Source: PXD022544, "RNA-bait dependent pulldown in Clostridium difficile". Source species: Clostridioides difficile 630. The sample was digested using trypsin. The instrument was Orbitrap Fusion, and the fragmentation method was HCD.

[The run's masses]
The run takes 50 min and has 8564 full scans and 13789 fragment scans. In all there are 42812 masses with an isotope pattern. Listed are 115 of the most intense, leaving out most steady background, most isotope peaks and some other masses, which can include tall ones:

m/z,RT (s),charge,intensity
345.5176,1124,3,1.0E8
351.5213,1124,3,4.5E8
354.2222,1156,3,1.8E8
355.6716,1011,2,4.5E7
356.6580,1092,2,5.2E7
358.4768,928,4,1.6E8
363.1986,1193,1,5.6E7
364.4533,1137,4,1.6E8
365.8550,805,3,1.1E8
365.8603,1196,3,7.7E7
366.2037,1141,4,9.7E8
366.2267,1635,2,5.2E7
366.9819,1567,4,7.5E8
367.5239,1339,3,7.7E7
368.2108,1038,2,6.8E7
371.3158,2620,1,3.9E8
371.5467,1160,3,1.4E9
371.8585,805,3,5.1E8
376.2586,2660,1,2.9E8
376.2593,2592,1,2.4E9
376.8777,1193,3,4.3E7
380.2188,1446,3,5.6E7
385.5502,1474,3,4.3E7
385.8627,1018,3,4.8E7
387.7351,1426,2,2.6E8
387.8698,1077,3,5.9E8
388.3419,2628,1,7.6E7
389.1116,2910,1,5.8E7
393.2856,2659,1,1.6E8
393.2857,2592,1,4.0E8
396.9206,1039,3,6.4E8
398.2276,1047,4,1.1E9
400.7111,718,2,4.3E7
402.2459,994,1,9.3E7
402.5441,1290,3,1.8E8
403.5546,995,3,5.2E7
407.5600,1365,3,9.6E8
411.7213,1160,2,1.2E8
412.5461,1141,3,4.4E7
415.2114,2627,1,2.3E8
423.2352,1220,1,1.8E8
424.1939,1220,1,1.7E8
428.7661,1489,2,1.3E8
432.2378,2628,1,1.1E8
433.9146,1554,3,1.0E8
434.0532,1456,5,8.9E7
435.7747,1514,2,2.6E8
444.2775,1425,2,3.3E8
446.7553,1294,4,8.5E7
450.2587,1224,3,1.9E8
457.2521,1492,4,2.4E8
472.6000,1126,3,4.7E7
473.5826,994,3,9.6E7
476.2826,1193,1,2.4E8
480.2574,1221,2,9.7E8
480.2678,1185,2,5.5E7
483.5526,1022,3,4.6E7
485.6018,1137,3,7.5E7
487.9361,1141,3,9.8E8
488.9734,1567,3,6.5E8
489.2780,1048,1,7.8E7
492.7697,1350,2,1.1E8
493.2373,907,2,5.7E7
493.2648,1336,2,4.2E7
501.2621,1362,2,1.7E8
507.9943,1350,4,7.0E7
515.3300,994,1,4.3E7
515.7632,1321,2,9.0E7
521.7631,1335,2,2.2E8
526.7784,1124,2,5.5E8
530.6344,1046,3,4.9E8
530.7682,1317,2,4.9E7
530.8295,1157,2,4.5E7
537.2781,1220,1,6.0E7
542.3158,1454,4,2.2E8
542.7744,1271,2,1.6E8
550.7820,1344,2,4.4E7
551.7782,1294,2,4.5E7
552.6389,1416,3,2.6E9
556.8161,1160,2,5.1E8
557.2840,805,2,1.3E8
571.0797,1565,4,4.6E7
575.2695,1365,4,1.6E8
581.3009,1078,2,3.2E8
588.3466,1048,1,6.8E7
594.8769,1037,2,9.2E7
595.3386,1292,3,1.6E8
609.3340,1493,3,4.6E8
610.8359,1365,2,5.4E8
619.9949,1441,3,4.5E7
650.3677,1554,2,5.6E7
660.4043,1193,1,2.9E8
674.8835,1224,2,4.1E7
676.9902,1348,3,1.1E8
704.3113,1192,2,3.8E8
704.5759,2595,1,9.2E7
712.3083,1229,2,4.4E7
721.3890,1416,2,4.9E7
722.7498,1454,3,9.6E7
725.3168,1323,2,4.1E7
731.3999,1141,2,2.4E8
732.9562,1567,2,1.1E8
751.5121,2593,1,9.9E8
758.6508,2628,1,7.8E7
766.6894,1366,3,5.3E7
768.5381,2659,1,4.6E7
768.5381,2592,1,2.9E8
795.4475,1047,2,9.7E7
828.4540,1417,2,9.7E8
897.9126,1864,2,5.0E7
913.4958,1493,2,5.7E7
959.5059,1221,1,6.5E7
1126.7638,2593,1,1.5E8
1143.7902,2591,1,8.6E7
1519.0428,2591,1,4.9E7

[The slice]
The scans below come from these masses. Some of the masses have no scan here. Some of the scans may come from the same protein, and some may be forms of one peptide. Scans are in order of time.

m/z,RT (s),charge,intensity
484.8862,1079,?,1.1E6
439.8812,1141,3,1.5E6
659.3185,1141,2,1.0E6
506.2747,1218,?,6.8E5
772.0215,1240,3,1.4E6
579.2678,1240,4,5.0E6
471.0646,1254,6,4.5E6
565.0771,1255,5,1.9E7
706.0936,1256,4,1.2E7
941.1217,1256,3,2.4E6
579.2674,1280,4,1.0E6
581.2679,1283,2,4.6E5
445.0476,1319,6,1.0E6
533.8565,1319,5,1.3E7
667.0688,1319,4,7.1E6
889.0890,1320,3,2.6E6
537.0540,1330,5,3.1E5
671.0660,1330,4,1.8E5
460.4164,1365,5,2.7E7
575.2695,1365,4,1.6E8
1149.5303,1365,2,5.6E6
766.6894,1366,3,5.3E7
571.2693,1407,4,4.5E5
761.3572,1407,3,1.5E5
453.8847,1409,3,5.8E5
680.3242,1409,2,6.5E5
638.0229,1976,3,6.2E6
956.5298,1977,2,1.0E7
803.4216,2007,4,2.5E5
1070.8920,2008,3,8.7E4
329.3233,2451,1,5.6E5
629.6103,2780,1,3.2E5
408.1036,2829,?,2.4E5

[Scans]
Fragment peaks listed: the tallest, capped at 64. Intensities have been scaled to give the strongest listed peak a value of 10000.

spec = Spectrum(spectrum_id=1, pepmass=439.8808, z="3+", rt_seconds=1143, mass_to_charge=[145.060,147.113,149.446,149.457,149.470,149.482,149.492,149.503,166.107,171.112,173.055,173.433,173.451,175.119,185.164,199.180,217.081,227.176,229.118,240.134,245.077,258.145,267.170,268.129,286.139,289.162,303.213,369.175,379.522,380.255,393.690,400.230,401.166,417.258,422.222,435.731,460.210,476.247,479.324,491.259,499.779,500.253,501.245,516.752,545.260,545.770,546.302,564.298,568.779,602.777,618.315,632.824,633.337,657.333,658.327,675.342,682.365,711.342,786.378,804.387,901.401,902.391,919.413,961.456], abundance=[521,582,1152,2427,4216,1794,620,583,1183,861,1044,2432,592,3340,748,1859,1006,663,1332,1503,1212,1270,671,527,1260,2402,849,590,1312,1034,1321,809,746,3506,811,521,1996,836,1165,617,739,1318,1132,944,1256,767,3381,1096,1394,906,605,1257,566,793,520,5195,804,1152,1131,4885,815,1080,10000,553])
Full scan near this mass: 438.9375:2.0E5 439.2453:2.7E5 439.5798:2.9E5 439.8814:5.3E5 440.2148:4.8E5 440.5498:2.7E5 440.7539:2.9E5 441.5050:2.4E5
Call: LDGLDEEENKR, 0.99
Protein: Polyribonucleotide nucleotidyltransferase (pnp, Q18BI4)
Annotation: y7 919.413 | y5 675.342 | y6 804.387 | y3 417.258 | y4 546.302 | y1 175.119 | y7++ 460.210 | b2 229.118 | y6-H2O++ 393.690 | a3 258.145 | b3 286.139 | y9++ 545.260 | DE internal 245.077 | y6-H2O 786.378 | y7-NH3 902.391 | DG internal 173.055 | DE-CO internal 217.081 | y8++ 516.752 | y10++ 602.777 | GL internal 171.112 | y2 303.213 | y7-H2O 901.401 | y3-NH3 400.230 | y5-H2O 657.333 | DGLD internal 401.166 | b3-H2O 268.129 | DG-CO internal 145.060

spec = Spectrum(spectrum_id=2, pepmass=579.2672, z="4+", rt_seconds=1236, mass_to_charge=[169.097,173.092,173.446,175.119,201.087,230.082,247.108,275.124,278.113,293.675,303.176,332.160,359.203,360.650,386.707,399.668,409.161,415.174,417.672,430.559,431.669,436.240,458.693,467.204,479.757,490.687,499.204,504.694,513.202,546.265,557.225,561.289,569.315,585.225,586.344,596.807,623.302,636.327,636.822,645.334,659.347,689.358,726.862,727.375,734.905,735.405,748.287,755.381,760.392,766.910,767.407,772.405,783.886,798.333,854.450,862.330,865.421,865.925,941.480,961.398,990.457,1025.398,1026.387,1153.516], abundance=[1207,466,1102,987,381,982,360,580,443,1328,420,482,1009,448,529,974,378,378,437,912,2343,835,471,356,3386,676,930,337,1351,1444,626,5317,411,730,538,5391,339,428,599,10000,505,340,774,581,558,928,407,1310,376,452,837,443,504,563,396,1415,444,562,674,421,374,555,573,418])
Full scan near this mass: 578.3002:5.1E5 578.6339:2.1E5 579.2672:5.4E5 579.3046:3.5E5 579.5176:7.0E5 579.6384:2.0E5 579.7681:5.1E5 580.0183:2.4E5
Call: no reliable match

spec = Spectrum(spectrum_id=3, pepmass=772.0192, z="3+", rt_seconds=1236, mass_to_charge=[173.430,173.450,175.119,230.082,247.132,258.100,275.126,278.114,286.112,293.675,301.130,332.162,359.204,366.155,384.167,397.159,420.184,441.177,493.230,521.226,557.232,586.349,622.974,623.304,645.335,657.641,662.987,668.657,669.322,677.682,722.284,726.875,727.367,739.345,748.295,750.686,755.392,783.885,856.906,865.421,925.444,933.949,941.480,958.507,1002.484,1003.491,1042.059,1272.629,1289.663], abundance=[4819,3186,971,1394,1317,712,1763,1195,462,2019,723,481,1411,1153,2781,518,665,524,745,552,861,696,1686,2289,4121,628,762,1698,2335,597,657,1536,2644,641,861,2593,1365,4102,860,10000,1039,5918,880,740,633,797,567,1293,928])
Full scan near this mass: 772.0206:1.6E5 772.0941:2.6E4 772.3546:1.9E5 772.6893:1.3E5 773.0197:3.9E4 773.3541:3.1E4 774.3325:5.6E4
Call: unassigned

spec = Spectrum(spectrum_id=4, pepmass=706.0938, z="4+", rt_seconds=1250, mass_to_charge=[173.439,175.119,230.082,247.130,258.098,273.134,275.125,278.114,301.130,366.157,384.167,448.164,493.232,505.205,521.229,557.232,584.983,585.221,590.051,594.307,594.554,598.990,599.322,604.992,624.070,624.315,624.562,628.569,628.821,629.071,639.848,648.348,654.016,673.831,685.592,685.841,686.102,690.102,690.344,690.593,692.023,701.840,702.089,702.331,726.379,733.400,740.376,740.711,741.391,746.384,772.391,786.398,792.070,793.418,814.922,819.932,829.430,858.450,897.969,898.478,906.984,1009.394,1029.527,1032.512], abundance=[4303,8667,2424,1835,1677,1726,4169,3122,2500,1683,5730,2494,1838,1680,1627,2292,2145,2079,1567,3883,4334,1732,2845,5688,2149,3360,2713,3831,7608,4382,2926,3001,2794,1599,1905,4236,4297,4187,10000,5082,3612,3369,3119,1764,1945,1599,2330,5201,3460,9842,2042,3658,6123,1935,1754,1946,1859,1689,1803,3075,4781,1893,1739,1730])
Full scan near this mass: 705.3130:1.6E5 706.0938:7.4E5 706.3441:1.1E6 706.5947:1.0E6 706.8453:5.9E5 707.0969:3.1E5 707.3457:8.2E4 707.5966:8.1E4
Call: YM(ox)HHYNFPAYSVGEARPSRGPGRR, 0.90
Protein: Polyribonucleotide nucleotidyltransferase (pnp, Q18BI4)
Annotation: y20+++ 746.384 | y1 175.119 | y22++++ 13C 628.821 | y21+++ 792.070 | b3-CH4SO 384.167 | y17+++ 604.992 | y17++ 906.984 | y22++++ 13C2 629.071 | y21++++ 13C 594.554 | y21++++ 594.307 | y22++++ 628.569 | y19+++ 692.023 | precursor-NH3++++ 701.840 | precursor-NH3++++ 13C 702.089 | y17-NH3++ 898.478 | y12++ 648.348 | y12-NH3++ 639.848 | y18+++ 654.016 | b3 448.164 | a4 557.232 | b4 585.221 | b7 1009.394 | y17-H2O++ 897.969 | y16++ 858.450 | b7++ 505.205 | b4-CH4SO 521.229

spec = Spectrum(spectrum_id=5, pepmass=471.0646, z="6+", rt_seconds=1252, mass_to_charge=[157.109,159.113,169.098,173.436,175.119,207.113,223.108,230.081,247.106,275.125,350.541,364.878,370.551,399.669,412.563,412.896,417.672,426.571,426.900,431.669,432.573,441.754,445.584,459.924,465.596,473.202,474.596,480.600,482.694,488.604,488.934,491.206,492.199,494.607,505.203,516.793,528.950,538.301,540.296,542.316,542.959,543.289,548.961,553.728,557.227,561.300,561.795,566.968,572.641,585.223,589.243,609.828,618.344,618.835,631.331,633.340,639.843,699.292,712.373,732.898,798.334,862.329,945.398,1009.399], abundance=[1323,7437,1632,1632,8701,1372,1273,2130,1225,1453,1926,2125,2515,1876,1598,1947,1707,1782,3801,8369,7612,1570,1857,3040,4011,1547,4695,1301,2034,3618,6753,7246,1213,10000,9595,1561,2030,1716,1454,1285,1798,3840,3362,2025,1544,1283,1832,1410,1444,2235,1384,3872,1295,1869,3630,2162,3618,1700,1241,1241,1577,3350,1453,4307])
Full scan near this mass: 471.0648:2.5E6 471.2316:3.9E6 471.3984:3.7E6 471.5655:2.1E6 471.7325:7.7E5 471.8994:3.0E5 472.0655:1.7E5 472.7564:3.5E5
Same neutral mass as scan 4, in a different charge state and at about the same time. Recurring here: that scan's b4, b7, b7++ and y1.
Call: YM(ox)HHYNFPAYSVGEARPSRGPGRR, 0.99
Protein: Polyribonucleotide nucleotidyltransferase (pnp, Q18BI4)
Annotation: y14+++ 494.607 | b7++ 505.203 | y1 175.119 | b6++ 431.669 | y12+++ 432.573 | b7 1009.399 | y13+++ 465.596 | y12-NH3++ 639.843 | y15+++ 548.961 | b6 862.329 | y10+++ 370.551 | b4 585.223 | b8++ 553.728 | PA internal 169.098 | b6-CH4SO 798.334 | y8++ 441.754 | a4 557.227 | HH internal 275.125 | b7-CH4SO 945.398 | y16+++ 572.641 | b9++ 589.243 | y1-H2O 157.109 | y5 542.316 | y14-NH3++ 732.898 | b2-CH4SO 247.106

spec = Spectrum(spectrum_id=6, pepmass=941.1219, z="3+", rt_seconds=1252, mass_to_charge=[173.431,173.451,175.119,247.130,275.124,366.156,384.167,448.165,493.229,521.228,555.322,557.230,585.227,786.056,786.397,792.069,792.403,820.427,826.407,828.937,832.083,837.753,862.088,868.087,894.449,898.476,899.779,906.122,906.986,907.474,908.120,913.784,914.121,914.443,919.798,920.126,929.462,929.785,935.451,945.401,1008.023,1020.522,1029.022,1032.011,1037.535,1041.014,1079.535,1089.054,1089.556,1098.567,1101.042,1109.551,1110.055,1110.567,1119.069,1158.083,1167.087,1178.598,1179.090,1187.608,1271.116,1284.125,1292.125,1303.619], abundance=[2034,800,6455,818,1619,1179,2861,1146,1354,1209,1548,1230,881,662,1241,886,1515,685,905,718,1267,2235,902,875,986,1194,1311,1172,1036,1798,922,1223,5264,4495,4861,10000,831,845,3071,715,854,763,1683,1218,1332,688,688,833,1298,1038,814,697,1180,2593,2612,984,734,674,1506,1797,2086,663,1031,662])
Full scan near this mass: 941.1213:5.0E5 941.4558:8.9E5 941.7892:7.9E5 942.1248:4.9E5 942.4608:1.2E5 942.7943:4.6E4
The same neutral mass as scan 4, in a different charge state and at about the same time. The peaks in common include scan 4's b3, b4, y1, y17++ and y21+++.
Call: YM(ox)HHYNFPAYSVGEARPSRGPGRR, 0.90
Protein: Polyribonucleotide nucleotidyltransferase (pnp, Q18BI4)
Annotation: y1 175.119 | precursor-NH3+++ 935.451 | b3-CH4SO 384.167 | y20++ 1119.069 | y20-NH3++ 1110.567 | y22+++ 837.753 | y21++ 1187.608 | y19-NH3++ 1029.022 | y10++ 555.322 | y21+++ 13C 792.403 | y21-NH3++ 1179.090 | y19++ 1037.535 | a4 557.230 | b4-CH4SO 521.228 | y17-NH3++ 898.476 | y20-H2O++ 1110.055 | b3 448.165 | y17++ 906.986 | y21+++ 792.069 | b4 585.227 | b7-CH4SO 945.401 | y21-H2O++ 1178.598

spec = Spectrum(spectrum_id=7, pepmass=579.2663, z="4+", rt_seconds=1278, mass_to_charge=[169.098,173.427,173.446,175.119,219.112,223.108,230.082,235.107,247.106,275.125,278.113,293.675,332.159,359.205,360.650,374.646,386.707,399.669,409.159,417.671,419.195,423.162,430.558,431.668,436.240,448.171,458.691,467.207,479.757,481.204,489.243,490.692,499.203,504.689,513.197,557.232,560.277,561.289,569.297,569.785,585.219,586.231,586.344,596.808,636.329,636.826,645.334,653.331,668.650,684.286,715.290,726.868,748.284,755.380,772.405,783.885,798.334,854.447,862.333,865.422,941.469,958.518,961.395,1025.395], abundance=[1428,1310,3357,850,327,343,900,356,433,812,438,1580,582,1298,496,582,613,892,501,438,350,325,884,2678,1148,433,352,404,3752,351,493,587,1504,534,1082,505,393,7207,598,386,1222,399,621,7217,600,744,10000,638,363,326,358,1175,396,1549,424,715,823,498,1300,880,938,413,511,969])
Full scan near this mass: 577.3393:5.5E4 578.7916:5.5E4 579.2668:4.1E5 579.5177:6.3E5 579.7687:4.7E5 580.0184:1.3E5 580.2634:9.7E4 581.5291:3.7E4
Call: unknown

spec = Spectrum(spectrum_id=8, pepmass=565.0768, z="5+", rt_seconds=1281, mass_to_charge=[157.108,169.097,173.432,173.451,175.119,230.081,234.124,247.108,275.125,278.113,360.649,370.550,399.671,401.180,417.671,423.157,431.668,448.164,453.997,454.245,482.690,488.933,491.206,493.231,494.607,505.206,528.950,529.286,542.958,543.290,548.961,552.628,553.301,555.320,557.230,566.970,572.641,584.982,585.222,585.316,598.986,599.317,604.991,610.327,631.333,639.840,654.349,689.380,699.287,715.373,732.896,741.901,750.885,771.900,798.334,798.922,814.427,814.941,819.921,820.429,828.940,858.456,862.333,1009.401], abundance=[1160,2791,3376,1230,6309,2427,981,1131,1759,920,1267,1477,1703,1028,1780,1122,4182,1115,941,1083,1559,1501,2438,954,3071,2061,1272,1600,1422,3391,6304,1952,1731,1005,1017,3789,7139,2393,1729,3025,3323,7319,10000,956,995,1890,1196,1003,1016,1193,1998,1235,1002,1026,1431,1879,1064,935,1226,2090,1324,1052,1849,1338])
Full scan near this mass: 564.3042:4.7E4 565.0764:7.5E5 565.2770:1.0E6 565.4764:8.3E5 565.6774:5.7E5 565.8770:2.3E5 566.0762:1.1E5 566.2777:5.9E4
Same neutral mass as scan 4, at another charge. The peaks in common include scan 4's b3, b4, b7, b7++, y1, y16++ and y17+++.
Call: YM(ox)HHYNFPAYSVGEARPSRGPGRR, 0.90
Protein: Polyribonucleotide nucleotidyltransferase (pnp, Q18BI4)
Annotation: y17+++ 604.991 | y16+++ 572.641 | y1 175.119 | y15+++ 548.961 | b6++ 431.668 | y14+++ 494.607 | PA internal 169.097 | b7++ 505.206 | y14-NH3++ 732.896 | y12-NH3++ 639.840 | b6 862.333 | HH internal 275.125 | b4 585.222 | y10+++ 370.550 | b6-CH4SO 798.334 | b7 1009.401 | y1-H2O 157.108 | b2-CH4SO 247.108 | b6-NH3++ 423.157 | b3 448.164 | EARP internal 454.245 | y15-NH3++ 814.427 | y16++ 858.456 | a4 557.230 | y10++ 555.320 | y13-NH3++ 689.380 | YN internal 278.113

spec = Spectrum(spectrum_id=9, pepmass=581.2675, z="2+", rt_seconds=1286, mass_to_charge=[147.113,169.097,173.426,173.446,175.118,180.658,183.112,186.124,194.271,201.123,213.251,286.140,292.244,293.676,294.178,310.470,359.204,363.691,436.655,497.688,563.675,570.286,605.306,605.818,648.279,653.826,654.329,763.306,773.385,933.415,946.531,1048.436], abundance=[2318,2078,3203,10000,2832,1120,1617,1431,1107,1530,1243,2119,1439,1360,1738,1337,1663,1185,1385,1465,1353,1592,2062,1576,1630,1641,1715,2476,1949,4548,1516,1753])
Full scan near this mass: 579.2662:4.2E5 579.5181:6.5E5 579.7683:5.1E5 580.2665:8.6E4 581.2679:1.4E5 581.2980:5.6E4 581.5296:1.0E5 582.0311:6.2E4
Relative to scan 1, this peptide measures about 156.10 Da lighter. Recurring here: that scan's b3. Moved by the same mass: that scan's y2 to 147.113 (y1 here), y6 to 648.279 (y5 here), y7 to 763.306 (y6 here).
Call: LDGLDEEENK, 0.99
Protein: Polyribonucleotide nucleotidyltransferase (pnp, Q18BI4)
Annotation: y8 933.415 | y6 763.306 | y1 147.113 | b3 286.140 | y9 1048.436 | y5 648.279 | a2 201.123

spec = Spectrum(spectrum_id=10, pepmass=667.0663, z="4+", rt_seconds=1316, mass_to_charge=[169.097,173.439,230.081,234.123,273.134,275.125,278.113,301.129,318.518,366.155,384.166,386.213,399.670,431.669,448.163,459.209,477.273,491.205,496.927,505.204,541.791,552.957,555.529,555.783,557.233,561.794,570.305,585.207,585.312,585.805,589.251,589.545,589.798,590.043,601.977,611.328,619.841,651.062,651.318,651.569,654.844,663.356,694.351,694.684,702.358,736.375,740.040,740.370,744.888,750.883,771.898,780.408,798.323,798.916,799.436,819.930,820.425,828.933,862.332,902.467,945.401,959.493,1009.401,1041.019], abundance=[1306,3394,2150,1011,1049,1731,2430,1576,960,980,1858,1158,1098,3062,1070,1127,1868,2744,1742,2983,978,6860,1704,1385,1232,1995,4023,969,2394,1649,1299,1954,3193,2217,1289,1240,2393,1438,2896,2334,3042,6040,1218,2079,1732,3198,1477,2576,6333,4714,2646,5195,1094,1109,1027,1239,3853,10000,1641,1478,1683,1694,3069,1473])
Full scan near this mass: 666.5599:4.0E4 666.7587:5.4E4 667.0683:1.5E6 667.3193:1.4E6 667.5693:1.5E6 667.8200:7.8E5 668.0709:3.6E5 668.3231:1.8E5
Compared with scan 6, this peptide measures about 156.11 Da lighter. Shared peaks include scan 6's b3. Moved by the same mass, divided by the ion's charge: that scan's y10++ to 477.273 (y9++ here), y17++ to 828.933 (y16++ here), y19++ to 959.493 (y18++ here), y20++ to 1041.019 (y19++ here), y21+++ to 740.040 (y20+++ here).
Call: YM(ox)HHYNFPAYSVGEARPSRGPGR, 0.99
Protein: Polyribonucleotide nucleotidyltransferase (pnp, Q18BI4)
Annotation: y16++ 828.933 | y16+++ 552.957 | y14++ 744.888 | y13++ 663.356 | y15++ 780.408 | y11++ 570.305 | y16-NH3++ 820.425 | y14-NH3++ 736.375 | y21++++ 13C 589.798 | b7 1009.401 | b6++ 431.669 | y13-NH3++ 654.844 | b7++ 505.204 | y15-NH3++ 771.898 | y20+++ 13C 740.370 | YN internal 278.113 | y12++ 619.841 | y19+++ 13C 694.684 | y11-NH3++ 561.794 | y21++++ 589.545 | y9++ 477.273 | b3-CH4SO 384.166 | y14+++ 496.927 | HH internal 275.125 | y18++ 959.493 | b7-CH4SO 945.401 | b6 862.332 | HY internal 301.129 | y17++ 902.467 | y20+++ 740.040 | y19++ 1041.019 | PA internal 169.097 | b9++ 589.251 | y17+++ 601.977 | y16-H2O++ 819.930 | y19+++ 694.351 | y4 386.213 | b3 448.163 | HY-CO internal 273.134 | y10++ 541.791 | y9+++ 318.518

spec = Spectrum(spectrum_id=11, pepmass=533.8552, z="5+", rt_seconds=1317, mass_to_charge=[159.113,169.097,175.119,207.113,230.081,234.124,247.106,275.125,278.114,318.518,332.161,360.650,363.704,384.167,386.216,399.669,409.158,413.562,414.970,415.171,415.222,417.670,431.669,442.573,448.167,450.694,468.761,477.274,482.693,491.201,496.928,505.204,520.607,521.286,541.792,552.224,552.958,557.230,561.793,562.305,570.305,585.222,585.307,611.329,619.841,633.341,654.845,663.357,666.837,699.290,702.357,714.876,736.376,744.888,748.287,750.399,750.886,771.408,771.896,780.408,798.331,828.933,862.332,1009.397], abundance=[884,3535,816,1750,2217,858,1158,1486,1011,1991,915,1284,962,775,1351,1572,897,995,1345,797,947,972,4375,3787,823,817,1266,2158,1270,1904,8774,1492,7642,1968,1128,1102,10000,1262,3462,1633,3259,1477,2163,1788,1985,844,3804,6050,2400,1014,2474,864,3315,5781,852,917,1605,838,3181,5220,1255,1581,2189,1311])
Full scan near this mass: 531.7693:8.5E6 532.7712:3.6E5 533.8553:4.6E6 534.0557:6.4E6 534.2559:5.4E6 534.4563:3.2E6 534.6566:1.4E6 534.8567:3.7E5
The same neutral mass as scan 10, in a different charge state and at about the same time. The peaks in common include scan 10's y11++, y12++, y13++, y14++, y14+++, y15++, y16++ and y16+++.
Call: YM(ox)HHYNFPAYSVGEARPSRGPGR, 0.99
Protein: Polyribonucleotide nucleotidyltransferase (pnp, Q18BI4)
Annotation: y16+++ 552.958 | y14+++ 496.928 | y15+++ 520.607 | y13++ 663.357 | y14++ 744.888 | y15++ 780.408 | b6++ 431.669 | y13-NH3++ 654.845 | y13+++ 442.573 | PA internal 169.097 | y11-NH3++ 561.793 | y14-NH3++ 736.376 | y11++ 570.305 | y15-NH3++ 771.896 | b6 862.332 | y9++ 477.274 | y9+++ 318.518 | y12++ 619.841 | y16++ 828.933 | b7++ 505.204 | HH internal 275.125 | b4 585.222 | y4 386.216 | b7 1009.397 | y9-NH3++ 468.761 | a4 557.230 | b6-CH4SO 798.331 | b2-CH4SO 247.106 | y10++ 541.792 | YN internal 278.114 | y12+++ 413.562 | y7++ 363.704 | PAY internal 332.161 | b5 748.287 | y15-H2O++ 771.408 | b3 448.167 | y1 175.119 | HYN internal 415.171 | b3-CH4SO 384.167

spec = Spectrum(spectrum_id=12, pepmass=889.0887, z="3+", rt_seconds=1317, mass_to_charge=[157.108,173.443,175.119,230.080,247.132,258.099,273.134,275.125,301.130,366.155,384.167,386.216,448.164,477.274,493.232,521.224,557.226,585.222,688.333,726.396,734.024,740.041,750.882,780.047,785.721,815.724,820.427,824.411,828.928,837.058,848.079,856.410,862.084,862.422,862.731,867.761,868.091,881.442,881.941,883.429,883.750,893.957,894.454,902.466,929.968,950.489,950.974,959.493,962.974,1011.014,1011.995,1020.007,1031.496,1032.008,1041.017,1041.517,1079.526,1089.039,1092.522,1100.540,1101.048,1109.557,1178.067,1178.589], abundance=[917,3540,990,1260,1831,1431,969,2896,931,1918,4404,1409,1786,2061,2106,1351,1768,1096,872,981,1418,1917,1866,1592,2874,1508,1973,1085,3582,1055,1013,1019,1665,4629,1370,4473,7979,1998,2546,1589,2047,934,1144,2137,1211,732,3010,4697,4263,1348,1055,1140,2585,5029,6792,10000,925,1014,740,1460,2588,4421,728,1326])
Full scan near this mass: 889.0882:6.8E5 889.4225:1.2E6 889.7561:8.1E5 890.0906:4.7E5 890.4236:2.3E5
The same neutral mass as scan 11, at another charge and at about the same time. Recurring here: that scan's b3, b4, y1, y4, y9++ and y16++.
Call: YM(ox)HHYNFPAYSVGEARPSRGPGR, 0.90
Protein: Polyribonucleotide nucleotidyltransferase (pnp, Q18BI4)
Annotation: y19++ 13C 1041.517 | y19++ 1041.017 | y19-H2O++ 1032.008 | y18++ 959.493 | y20++ 1109.557 | b3-CH4SO 384.167 | y16++ 828.928 | y18-NH3++ 950.974 | y21+++ 785.721 | y20-NH3++ 1101.048 | y17++ 902.466 | y9++ 477.274 | y16-NH3++ 820.427 | b3 448.164 | a4 557.226 | precursor-NH3+++ 883.429 | y20-H2O++ 1100.540 | y4 386.216 | b4-CH4SO 521.224 | y17-NH3++ 13C 894.454 | b4 585.222 | y1 175.119 | y7 726.396 | y17-NH3++ 893.957 | y1-H2O 157.108 | y18-H2O++ 950.489 | y21++ 1178.067

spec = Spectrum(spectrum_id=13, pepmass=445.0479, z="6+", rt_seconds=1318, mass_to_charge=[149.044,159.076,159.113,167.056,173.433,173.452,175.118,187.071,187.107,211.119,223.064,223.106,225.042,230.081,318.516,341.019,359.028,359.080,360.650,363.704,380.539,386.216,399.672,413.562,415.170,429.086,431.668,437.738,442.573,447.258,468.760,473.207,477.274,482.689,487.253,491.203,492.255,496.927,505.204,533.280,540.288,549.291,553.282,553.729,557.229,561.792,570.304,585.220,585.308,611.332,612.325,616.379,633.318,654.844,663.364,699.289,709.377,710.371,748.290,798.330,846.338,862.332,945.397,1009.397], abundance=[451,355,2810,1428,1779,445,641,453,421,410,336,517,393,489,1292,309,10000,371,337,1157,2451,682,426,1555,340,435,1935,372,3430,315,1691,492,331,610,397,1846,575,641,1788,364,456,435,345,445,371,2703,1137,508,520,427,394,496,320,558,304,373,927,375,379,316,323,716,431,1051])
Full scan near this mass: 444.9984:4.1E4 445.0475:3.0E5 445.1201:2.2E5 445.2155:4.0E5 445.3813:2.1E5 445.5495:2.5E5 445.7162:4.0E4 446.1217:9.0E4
The same neutral mass as scan 12, in a different charge state and at about the same time. Recurring here: that scan's b4, y1, y4 and y9++.
Call: YM(ox)HHYNFPAYSVGEARPSRGPGR, 0.99
Protein: Polyribonucleotide nucleotidyltransferase (pnp, Q18BI4)
Annotation: y13+++ 442.573 | SV-CO internal 159.113 | y11-NH3++ 561.792 | y11+++ 380.539 | b6++ 431.668 | b7++ 505.204 | y9-NH3++ 468.760 | y12+++ 413.562 | y9+++ 318.516 | y7++ 363.704 | y11++ 570.304 | b7 1009.397 | y7-NH3 709.377 | b6 862.332 | y4 386.216 | y1 175.118 | y14+++ 496.927 | y13-NH3++ 654.844 | b4 585.220 | GE internal 187.071 | b8++ 553.729 | b7-CH4SO 945.397 | y6-H2O 611.332 | SV internal 187.107 | y6-NH3 612.325 | b5 748.290 | a4 557.229 | y10-NH3++ 533.280 | GE-CO internal 159.076 | HYN internal 415.170 | y9++ 477.274 | b6-CH4SO 798.330 | y13++ 663.364

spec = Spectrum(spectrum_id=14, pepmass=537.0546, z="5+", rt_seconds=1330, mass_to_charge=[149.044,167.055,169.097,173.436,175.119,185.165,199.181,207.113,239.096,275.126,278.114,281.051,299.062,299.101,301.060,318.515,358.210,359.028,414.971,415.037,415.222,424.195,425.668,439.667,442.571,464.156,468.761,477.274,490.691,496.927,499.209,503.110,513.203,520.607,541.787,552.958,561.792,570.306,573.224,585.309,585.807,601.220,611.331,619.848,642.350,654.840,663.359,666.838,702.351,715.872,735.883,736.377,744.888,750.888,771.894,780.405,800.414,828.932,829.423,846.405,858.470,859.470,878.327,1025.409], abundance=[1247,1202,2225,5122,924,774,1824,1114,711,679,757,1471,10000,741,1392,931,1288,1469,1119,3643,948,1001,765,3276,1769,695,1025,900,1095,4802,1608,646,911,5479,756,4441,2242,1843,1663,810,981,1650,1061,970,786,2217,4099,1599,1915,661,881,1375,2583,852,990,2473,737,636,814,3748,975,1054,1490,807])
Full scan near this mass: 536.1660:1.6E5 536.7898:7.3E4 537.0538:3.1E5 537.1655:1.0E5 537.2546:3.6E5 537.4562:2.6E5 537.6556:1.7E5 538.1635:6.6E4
Relative to scan 12, the neutral mass is about 15.99 Da heavier. The peaks in common include that scan's y1, y9++ and y16++. Moved by the same mass: that scan's b3 to 464.156, b4 to 601.220.
Call: YM(diox)HHYNFPAYSVGEARPSRGPGR, 0.85
Protein: Polyribonucleotide nucleotidyltransferase (pnp, Q18BI4)
Annotation: y15+++ 520.607 | y14+++ 496.927 | y16+++ 552.958 | y13++ 663.359 | b6++ 439.667 | y14++ 744.888 | y15++ 780.405 | y11-NH3++ 561.792 | PA internal 169.097 | y13-NH3++ 654.840 | y11++ 570.306 | y13+++ 442.571 | a4 573.224 | b4 601.220 | b6 878.327 | y14-NH3++ 736.377 | y6-H2O 611.331 | y9-NH3++ 468.761 | y15-NH3++ 771.894 | y12++ 619.848 | y9+++ 318.515 | y1 175.119 | b7++ 513.203 | y9++ 477.274 | y14-H2O++ 735.883 | b7 1025.409 | YN internal 278.114 | b3 464.156 | HH internal 275.126 | y16++ 828.932

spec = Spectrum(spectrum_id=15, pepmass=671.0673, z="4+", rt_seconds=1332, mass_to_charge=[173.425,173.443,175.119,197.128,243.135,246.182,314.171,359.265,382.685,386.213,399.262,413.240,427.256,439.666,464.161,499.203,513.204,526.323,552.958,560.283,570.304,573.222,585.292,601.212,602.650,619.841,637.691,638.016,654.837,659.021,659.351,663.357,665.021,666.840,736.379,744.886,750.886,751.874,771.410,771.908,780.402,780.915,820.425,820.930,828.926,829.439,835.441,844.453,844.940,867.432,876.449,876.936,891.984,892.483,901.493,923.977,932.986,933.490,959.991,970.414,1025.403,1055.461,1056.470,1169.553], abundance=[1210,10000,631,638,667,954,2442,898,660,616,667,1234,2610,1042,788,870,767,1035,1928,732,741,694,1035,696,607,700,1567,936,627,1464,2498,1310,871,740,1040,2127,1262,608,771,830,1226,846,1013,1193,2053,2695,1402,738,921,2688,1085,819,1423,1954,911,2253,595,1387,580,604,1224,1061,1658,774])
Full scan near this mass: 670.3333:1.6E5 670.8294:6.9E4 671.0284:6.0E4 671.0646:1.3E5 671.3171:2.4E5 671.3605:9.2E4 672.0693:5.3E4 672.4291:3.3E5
Compared with scan 12, this peptide measures about 16.00 Da heavier. Shared peaks include scan 12's y1, y4 and y16++. Moved by the same mass: that scan's b3 to 464.161, b4 to 601.212.
Call: YM(ox)H(ox)HYNFPAYSVGEARPSRGPGR, 0.60 or YM(ox)HH(ox)YNFPAYSVGEARPSRGPGR, 0.10
Protein: Polyribonucleotide nucleotidyltransferase (pnp, Q18BI4), if the peptide is right
Annotation under the best match: y14++ 744.886 | y16++ 828.926 | y16+++ 552.958 | y13++ 663.357 | y15++ 780.402 | b7 1025.403 | y16-NH3++ 13C 820.930 | b6++ 439.666 | y14-NH3++ 736.379 | y16-NH3++ 820.425 | y15-H2O++ 13C 771.908 | b3 464.161 | y15-H2O++ 771.410 | b7++ 513.204 | y11++ 570.304 | y12++ 619.841 | b4 601.212 | a4 573.222 | y1 175.119 | y13-NH3++ 654.837 | y4 386.213

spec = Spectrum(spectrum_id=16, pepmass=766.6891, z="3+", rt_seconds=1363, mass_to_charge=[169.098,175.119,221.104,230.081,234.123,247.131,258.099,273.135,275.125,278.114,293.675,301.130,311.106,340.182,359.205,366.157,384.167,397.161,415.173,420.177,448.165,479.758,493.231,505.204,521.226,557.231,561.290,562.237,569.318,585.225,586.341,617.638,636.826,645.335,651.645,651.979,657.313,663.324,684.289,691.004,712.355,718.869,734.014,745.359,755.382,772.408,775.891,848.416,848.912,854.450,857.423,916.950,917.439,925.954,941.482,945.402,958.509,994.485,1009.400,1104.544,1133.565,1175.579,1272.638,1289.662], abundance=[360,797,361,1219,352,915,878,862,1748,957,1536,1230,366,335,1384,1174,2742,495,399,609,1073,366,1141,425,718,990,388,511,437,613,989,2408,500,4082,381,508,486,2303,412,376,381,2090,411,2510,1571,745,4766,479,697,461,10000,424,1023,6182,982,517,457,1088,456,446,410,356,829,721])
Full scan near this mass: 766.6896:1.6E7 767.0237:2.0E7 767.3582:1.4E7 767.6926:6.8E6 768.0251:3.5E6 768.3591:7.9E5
Compared with scan 10, the neutral mass is about 367.19 Da lighter. Shared peaks include scan 10's b3, b7 and b7++. Shifted by that mass, divided by the ion's charge: scan 10's y9++ to 293.675 (y5++ here), y13++ to 479.758 (y9++ here), y14++ to 561.290 (y10++ here), y16++ to 645.335 (y12++ here), y17++ to 718.869 (y13++ here).
Call: YM(ox)HHYNFPAYSVGEARPSR, 0.99
Protein: Polyribonucleotide nucleotidyltransferase (pnp, Q18BI4)
Annotation: y15++ 857.423 | y16++ 925.954 | y14++ 775.891 | y12++ 645.335 | b3-CH4SO 384.167 | precursor-CH4SO+++ 745.359 | y16+++ 617.638 | y17+++ 663.324 | y13++ 718.869 | HH internal 275.125 | y7-NH3 755.382 | y5++ 293.675 | y3 359.205 | HY internal 301.130 | y17++ 994.485 | b3 448.165 | y16-NH3++ 917.439 | a4 557.231 | y5 586.341 | y9-NH3 941.482 | YN internal 278.114 | HH-CO internal 247.131 | HY-CO internal 273.135 | y12-NH3 1272.638 | y1 175.119 | y7 772.408 | y12 1289.662 | b4-CH4SO 521.226 | y15-NH3++ 848.912 | b4 585.225 | b7-CH4SO 945.402 | y12-NH3++ 636.826 | y15-H2O++ 848.416 | y8-NH3 854.450 | y9 958.509 | b7 1009.400 | y10-NH3 1104.544 | y5-NH3 569.318 | b7++ 505.204 | y16-H2O++ 916.950 | b5-CH4SO 684.289 | HYN internal 415.173 | y10++ 561.290 | b2 311.106 | y9++ 479.758 | PA internal 169.098 | y11-NH3 1175.579

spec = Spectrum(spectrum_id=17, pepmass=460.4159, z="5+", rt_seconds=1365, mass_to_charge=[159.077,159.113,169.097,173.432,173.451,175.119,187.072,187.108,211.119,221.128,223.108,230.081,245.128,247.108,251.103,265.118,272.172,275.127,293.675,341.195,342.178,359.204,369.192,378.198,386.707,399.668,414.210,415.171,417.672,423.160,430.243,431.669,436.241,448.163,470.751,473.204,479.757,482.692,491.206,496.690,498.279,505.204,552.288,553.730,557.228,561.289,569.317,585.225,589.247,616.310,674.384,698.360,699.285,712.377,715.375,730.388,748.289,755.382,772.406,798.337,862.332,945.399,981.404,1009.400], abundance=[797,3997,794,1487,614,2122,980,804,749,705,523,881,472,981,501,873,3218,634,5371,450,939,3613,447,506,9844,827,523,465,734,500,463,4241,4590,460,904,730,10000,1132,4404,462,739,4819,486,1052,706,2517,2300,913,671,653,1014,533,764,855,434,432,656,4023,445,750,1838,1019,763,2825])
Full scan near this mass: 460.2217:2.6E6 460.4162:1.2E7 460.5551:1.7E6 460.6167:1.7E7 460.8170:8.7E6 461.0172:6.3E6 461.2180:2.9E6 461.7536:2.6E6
Same neutral mass as scan 16, in a different charge state and at about the same time. Shared peaks include that scan's b7, b7++, y1, y3, y5++, y7, y9++ and y10++.
Call: YM(ox)HHYNFPAYSVGEARPSR, 0.99
Protein: Polyribonucleotide nucleotidyltransferase (pnp, Q18BI4)
Annotation: y9++ 479.757 | y7++ 386.707 | y5++ 293.675 | b7++ 505.204 | y8++ 436.241 | b6++ 431.669 | y7-NH3 755.382 | SV-CO internal 159.113 | y3 359.204 | b7 1009.400 | y10++ 561.289 | y5-NH3 569.317 | y1 175.119 | b6 862.332 | b8++ 553.730 | b7-CH4SO 945.399 | b2-CH4SO 247.108 | GE internal 187.072 | y3-NH3 342.178 | b4 585.225 | y9-H2O++ 470.751 | SV internal 187.108 | GE-CO internal 159.077 | PA internal 169.097 | a7 981.404 | b6-CH4SO 798.337 | y4-NH3 498.279 | a4 557.228 | b9++ 589.247 | b5 748.289 | HH internal 275.127 | y6-NH3 698.360 | YS-CO internal 223.108 | GEAR internal 414.210 | y7-NH3++ 378.198 | YS internal 251.103 | b6-NH3++ 423.160 | y10-H2O++ 552.288 | y2-NH3 245.128 | HYN internal 415.171 | b7-NH3++ 496.690 | b3 448.163 | y3-H2O 341.195 | y7 772.406

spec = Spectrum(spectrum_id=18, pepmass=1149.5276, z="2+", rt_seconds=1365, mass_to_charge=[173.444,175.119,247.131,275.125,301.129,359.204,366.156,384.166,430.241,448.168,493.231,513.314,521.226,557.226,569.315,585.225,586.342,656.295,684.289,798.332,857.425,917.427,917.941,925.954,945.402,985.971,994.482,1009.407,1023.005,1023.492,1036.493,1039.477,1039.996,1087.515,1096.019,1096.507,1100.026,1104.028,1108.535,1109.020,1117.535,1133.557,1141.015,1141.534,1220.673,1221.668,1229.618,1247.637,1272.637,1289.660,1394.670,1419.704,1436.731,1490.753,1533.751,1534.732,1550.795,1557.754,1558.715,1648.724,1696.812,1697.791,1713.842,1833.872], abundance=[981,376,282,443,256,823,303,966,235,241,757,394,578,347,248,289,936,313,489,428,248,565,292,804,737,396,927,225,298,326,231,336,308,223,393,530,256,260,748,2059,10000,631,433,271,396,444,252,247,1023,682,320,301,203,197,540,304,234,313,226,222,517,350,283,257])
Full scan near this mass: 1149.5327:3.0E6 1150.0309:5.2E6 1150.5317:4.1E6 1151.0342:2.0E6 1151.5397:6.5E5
The same neutral mass as scan 17, at another charge and at about the same time. The peaks in common include scan 17's b3, b4, b7, y1 and y3.
Call: YM(ox)HHYNFPAYSVGEARPSR, 0.99
Protein: Polyribonucleotide nucleotidyltransferase (pnp, Q18BI4)
Annotation: precursor-CH4SO++ 1117.535 | y12-NH3 1272.637 | b3-CH4SO 384.166 | y5 586.342 | y17++ 994.482 | y3 359.204 | y16++ 925.954 | b7-CH4SO 945.402 | y12 1289.660 | b4-CH4SO 521.226 | y16-NH3++ 917.427 | y14-NH3 1533.751 | y15-NH3 1696.812 | b5-CH4SO 684.289 | precursor-NH3++ 1141.015 | b6-CH4SO 798.332 | y17-NH3++ 985.971 | y1 175.119 | a4 557.226 | y13-NH3 1419.704 | b4 585.225 | y15 1713.842 | y16-NH3 1833.872 | y5-NH3 569.315 | y15++ 857.425 | b3 448.168 | y14 1550.795 | b7 1009.407 | b14-CH4SO 1648.724 | y13 1436.731

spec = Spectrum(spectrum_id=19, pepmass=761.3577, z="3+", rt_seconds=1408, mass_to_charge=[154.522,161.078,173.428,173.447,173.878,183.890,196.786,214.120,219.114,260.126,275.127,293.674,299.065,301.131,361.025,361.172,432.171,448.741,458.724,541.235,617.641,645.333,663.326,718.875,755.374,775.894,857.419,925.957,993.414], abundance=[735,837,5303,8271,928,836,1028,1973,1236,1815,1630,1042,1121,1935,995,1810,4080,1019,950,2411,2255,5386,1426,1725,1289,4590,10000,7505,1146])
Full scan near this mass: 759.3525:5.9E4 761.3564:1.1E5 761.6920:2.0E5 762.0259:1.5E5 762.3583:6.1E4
Against scan 18, the neutral mass is about 15.99 Da lighter. The peaks in common include scan 18's y15++ and y16++. Shifted by that mass: that scan's b3 to 432.171, b7 to 993.414.
Call: YMHHYNFPAYSVGEARPSR, 0.90
Protein: Polyribonucleotide nucleotidyltransferase (pnp, Q18BI4)
Annotation: y15++ 857.419 | y16++ 925.957 | y12++ 645.333 | y14++ 775.894 | b3 432.171 | y16+++ 617.641 | HY internal 301.131 | y13++ 718.875 | HH internal 275.127 | y17+++ 663.326 | y7-NH3 755.374 | b7 993.414 | y5++ 293.674

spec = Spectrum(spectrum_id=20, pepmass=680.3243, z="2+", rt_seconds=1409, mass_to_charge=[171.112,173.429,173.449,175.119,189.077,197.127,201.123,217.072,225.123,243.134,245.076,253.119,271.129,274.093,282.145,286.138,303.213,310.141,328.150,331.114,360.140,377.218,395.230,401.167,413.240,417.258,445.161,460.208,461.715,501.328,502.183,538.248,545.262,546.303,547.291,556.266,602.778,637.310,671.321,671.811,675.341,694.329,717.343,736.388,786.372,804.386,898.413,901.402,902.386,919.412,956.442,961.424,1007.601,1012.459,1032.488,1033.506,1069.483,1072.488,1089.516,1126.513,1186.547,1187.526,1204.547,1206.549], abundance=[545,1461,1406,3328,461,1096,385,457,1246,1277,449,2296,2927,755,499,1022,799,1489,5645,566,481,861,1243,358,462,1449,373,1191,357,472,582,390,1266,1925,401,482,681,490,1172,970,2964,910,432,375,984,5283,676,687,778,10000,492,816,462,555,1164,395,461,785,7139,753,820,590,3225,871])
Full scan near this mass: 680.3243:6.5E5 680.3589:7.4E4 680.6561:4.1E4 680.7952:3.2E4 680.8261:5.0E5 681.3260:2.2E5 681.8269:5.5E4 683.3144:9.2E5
Relative to scan 1, the neutral mass is about 42.01 Da heavier. The peaks in common include that scan's y3, y4, y5, y6, y7, y7++, y9++ and y10++. Moved by the same mass: scan 1's b2 to 271.129, b3 to 328.150.
Call: (ac)-LDGLDEEENKR, 0.85
Protein: Polyribonucleotide nucleotidyltransferase (pnp, Q18BI4)
Annotation: y7 919.412 | y9 1089.516 | b3 328.150 | y6 804.386 | y1 175.119 | y10 1204.547 | y5 675.341 | b2 271.129 | b2-H2O 253.119 | y4 546.303 | b3-H2O 310.141 | y3 417.258 | a2 243.134 | y9++ 545.262 | y7++ 460.208 | precursor-H2O++ 671.321 | y8 1032.488 | DGL internal 286.138 | y6-H2O 786.372 | precursor-NH3++ 671.811 | y10-H2O 1186.547 | y2 303.213 | y9-NH3 1072.488 | y7-NH3 902.386 | y7-H2O 901.402 | y10++ 602.778 | y10-NH3 1187.526 | GL internal 171.112 | b5 556.266 | DE internal 245.076 | b5-H2O 538.248 | DGLD internal 401.167

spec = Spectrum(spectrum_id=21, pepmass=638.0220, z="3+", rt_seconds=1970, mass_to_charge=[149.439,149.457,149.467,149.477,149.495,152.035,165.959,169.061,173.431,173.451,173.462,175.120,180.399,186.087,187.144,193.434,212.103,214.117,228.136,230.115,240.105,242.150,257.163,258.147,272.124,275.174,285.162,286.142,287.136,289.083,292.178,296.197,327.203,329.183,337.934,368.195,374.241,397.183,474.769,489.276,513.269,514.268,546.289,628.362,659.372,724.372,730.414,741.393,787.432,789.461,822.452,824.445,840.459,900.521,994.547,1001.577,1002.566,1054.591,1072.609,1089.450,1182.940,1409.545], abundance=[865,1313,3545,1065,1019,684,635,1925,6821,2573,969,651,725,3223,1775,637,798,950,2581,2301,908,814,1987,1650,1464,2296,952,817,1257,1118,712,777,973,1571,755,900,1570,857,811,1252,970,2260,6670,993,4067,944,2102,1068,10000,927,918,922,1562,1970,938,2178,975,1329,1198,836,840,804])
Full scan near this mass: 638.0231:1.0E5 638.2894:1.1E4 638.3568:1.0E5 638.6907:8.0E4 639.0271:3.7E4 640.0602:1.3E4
Call: GQTQVLNVATLGALGDVQK, 0.99
Protein: Polyribonucleotide nucleotidyltransferase (pnp, Q18BI4)
Annotation: y8 787.432 | y5 546.289 | y6 659.372 | b2 186.087 | QV internal 228.136 | QT internal 230.115 | y2 275.174 | b5 514.268 | y10 1001.577 | y7 730.414 | y2-H2O 257.163 | y9 900.521 | b2-NH3 169.061 | y2-NH3 258.147 | TQV internal 329.183 | y3 374.241 | b8 840.459 | GDV internal 272.124 | y11-H2O 1054.591 | b3 287.136 | y4 489.276 | y11 1072.609 | b7 741.393 | VLN internal 327.203 | b7-NH3 724.372 | b10-H2O 994.547 | b8-H2O 822.452 | b4-H2O 397.183 | LGD internal 286.142 | LGA internal 242.150 | QT-H2O internal 212.103

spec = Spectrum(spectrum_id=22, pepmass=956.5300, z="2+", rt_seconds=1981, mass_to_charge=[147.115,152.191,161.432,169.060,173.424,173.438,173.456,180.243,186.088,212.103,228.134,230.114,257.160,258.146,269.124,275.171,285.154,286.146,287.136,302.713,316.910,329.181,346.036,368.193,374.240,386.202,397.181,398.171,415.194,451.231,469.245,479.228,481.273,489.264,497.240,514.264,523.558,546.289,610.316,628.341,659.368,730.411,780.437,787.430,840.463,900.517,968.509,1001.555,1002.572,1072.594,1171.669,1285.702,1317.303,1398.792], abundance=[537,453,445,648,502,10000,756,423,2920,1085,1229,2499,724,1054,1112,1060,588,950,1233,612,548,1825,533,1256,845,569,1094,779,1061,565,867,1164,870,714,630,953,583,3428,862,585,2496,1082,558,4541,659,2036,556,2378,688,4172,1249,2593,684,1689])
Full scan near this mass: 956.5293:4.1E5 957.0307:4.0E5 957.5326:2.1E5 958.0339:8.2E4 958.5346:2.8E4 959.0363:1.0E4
Same neutral mass as scan 21, at another charge and at about the same time. Recurring here: that scan's y4, y5, y6, y7, y8, y9, y10 and y11.
Call: GQTQVLNVATLGALGDVQK, 0.99
Protein: Polyribonucleotide nucleotidyltransferase (pnp, Q18BI4)
Annotation: y8 787.430 | y11 1072.594 | y5 546.289 | b2 186.088 | y13 1285.702 | QT internal 230.114 | y6 659.368 | y10 1001.555 | y9 900.517 | TQV internal 329.181 | y14 1398.792 | y12 1171.669 | b3 287.136 | QV internal 228.134 | b3-H2O 269.124 | b4-H2O 397.181 | QT-H2O internal 212.103 | y7 730.411 | b4 415.194 | y2 275.171 | y2-NH3 258.146 | b5 514.264 | b6-NH3 610.316 | y3 374.240 | b4-NH3 398.171 | y2-H2O 257.160 | y4 489.264 | b8 840.463 | b2-NH3 169.060 | b5-NH3 497.240 | NVA internal 285.154 | NVAT internal 386.202 | y1 147.115

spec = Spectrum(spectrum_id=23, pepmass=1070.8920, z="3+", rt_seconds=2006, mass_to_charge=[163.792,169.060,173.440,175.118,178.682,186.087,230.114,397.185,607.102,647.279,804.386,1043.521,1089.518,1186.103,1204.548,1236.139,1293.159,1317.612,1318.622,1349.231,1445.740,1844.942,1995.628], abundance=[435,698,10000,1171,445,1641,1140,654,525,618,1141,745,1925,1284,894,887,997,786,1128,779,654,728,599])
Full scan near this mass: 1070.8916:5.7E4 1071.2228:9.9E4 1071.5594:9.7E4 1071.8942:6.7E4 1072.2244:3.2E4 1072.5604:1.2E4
Against scan 20, the neutral mass is about 1851.02 Da heavier. Recurring here: scan 20's y1, y6, y9 and y10.
Call: GQTQVLNVATLGALGDVQKLDGLDEEENKR, 0.90
Protein: Polyribonucleotide nucleotidyltransferase (pnp, Q18BI4)
Annotation: y9 1089.518 | b2 186.087 | y22++ 1186.103 | y1 175.118 | y6 804.386 | QT internal 230.114 | y11 13C 1318.622 | y10 1204.548 | y11 1317.612 | y25++ 1349.231 | y19++ 1043.521 | b2-NH3 169.060 | b4-H2O 397.185 | y12 1445.740

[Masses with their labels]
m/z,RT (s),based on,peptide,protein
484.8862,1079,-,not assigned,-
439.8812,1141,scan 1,LDGLDEEENKR,pnp
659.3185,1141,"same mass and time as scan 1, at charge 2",LDGLDEEENKR,pnp
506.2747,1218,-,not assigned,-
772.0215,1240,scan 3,not assigned,-
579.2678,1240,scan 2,not assigned,-
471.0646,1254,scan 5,YM(ox)HHYNFPAYSVGEARPSRGPGRR,pnp
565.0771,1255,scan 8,YM(ox)HHYNFPAYSVGEARPSRGPGRR,pnp
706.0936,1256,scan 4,YM(ox)HHYNFPAYSVGEARPSRGPGRR,pnp
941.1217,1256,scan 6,YM(ox)HHYNFPAYSVGEARPSRGPGRR,pnp
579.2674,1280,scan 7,not assigned,-
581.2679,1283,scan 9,LDGLDEEENK,pnp
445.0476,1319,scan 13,YM(ox)HHYNFPAYSVGEARPSRGPGR,pnp
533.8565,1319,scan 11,YM(ox)HHYNFPAYSVGEARPSRGPGR,pnp
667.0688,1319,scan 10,YM(ox)HHYNFPAYSVGEARPSRGPGR,pnp
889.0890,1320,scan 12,YM(ox)HHYNFPAYSVGEARPSRGPGR,pnp
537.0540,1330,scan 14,YM(diox)HHYNFPAYSVGEARPSRGPGR,pnp
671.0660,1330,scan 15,YM(ox)H(ox)HYNFPAYSVGEARPSRGPGR (uncertain),"pnp, if the peptide is right"
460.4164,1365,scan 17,YM(ox)HHYNFPAYSVGEARPSR,pnp
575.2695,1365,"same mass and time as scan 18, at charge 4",YM(ox)HHYNFPAYSVGEARPSR,pnp
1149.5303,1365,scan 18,YM(ox)HHYNFPAYSVGEARPSR,pnp
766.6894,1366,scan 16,YM(ox)HHYNFPAYSVGEARPSR,pnp
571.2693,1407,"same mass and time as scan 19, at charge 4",YMHHYNFPAYSVGEARPSR,pnp
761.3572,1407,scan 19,YMHHYNFPAYSVGEARPSR,pnp
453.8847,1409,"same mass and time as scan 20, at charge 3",(ac)-LDGLDEEENKR,pnp
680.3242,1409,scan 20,(ac)-LDGLDEEENKR,pnp
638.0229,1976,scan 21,GQTQVLNVATLGALGDVQK,pnp
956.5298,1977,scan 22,GQTQVLNVATLGALGDVQK,pnp
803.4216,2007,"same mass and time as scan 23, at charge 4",GQTQVLNVATLGALGDVQKLDGLDEEENKR,pnp
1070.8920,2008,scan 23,GQTQVLNVATLGALGDVQKLDGLDEEENKR,pnp
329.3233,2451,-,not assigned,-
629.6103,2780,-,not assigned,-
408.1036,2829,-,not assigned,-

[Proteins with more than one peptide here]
- Scans 1, 4, 5, 6, 8, 9, 10, 11, 12, 13, 14, 16, 17, 18, 19, 20, 21, 22 and 23: 7 peptides of Polyribonucleotide nucleotidyltransferase (pnp, Q18BI4). These scans cover residues 348-401 of its 703 residues. Scan 15 may belong here too.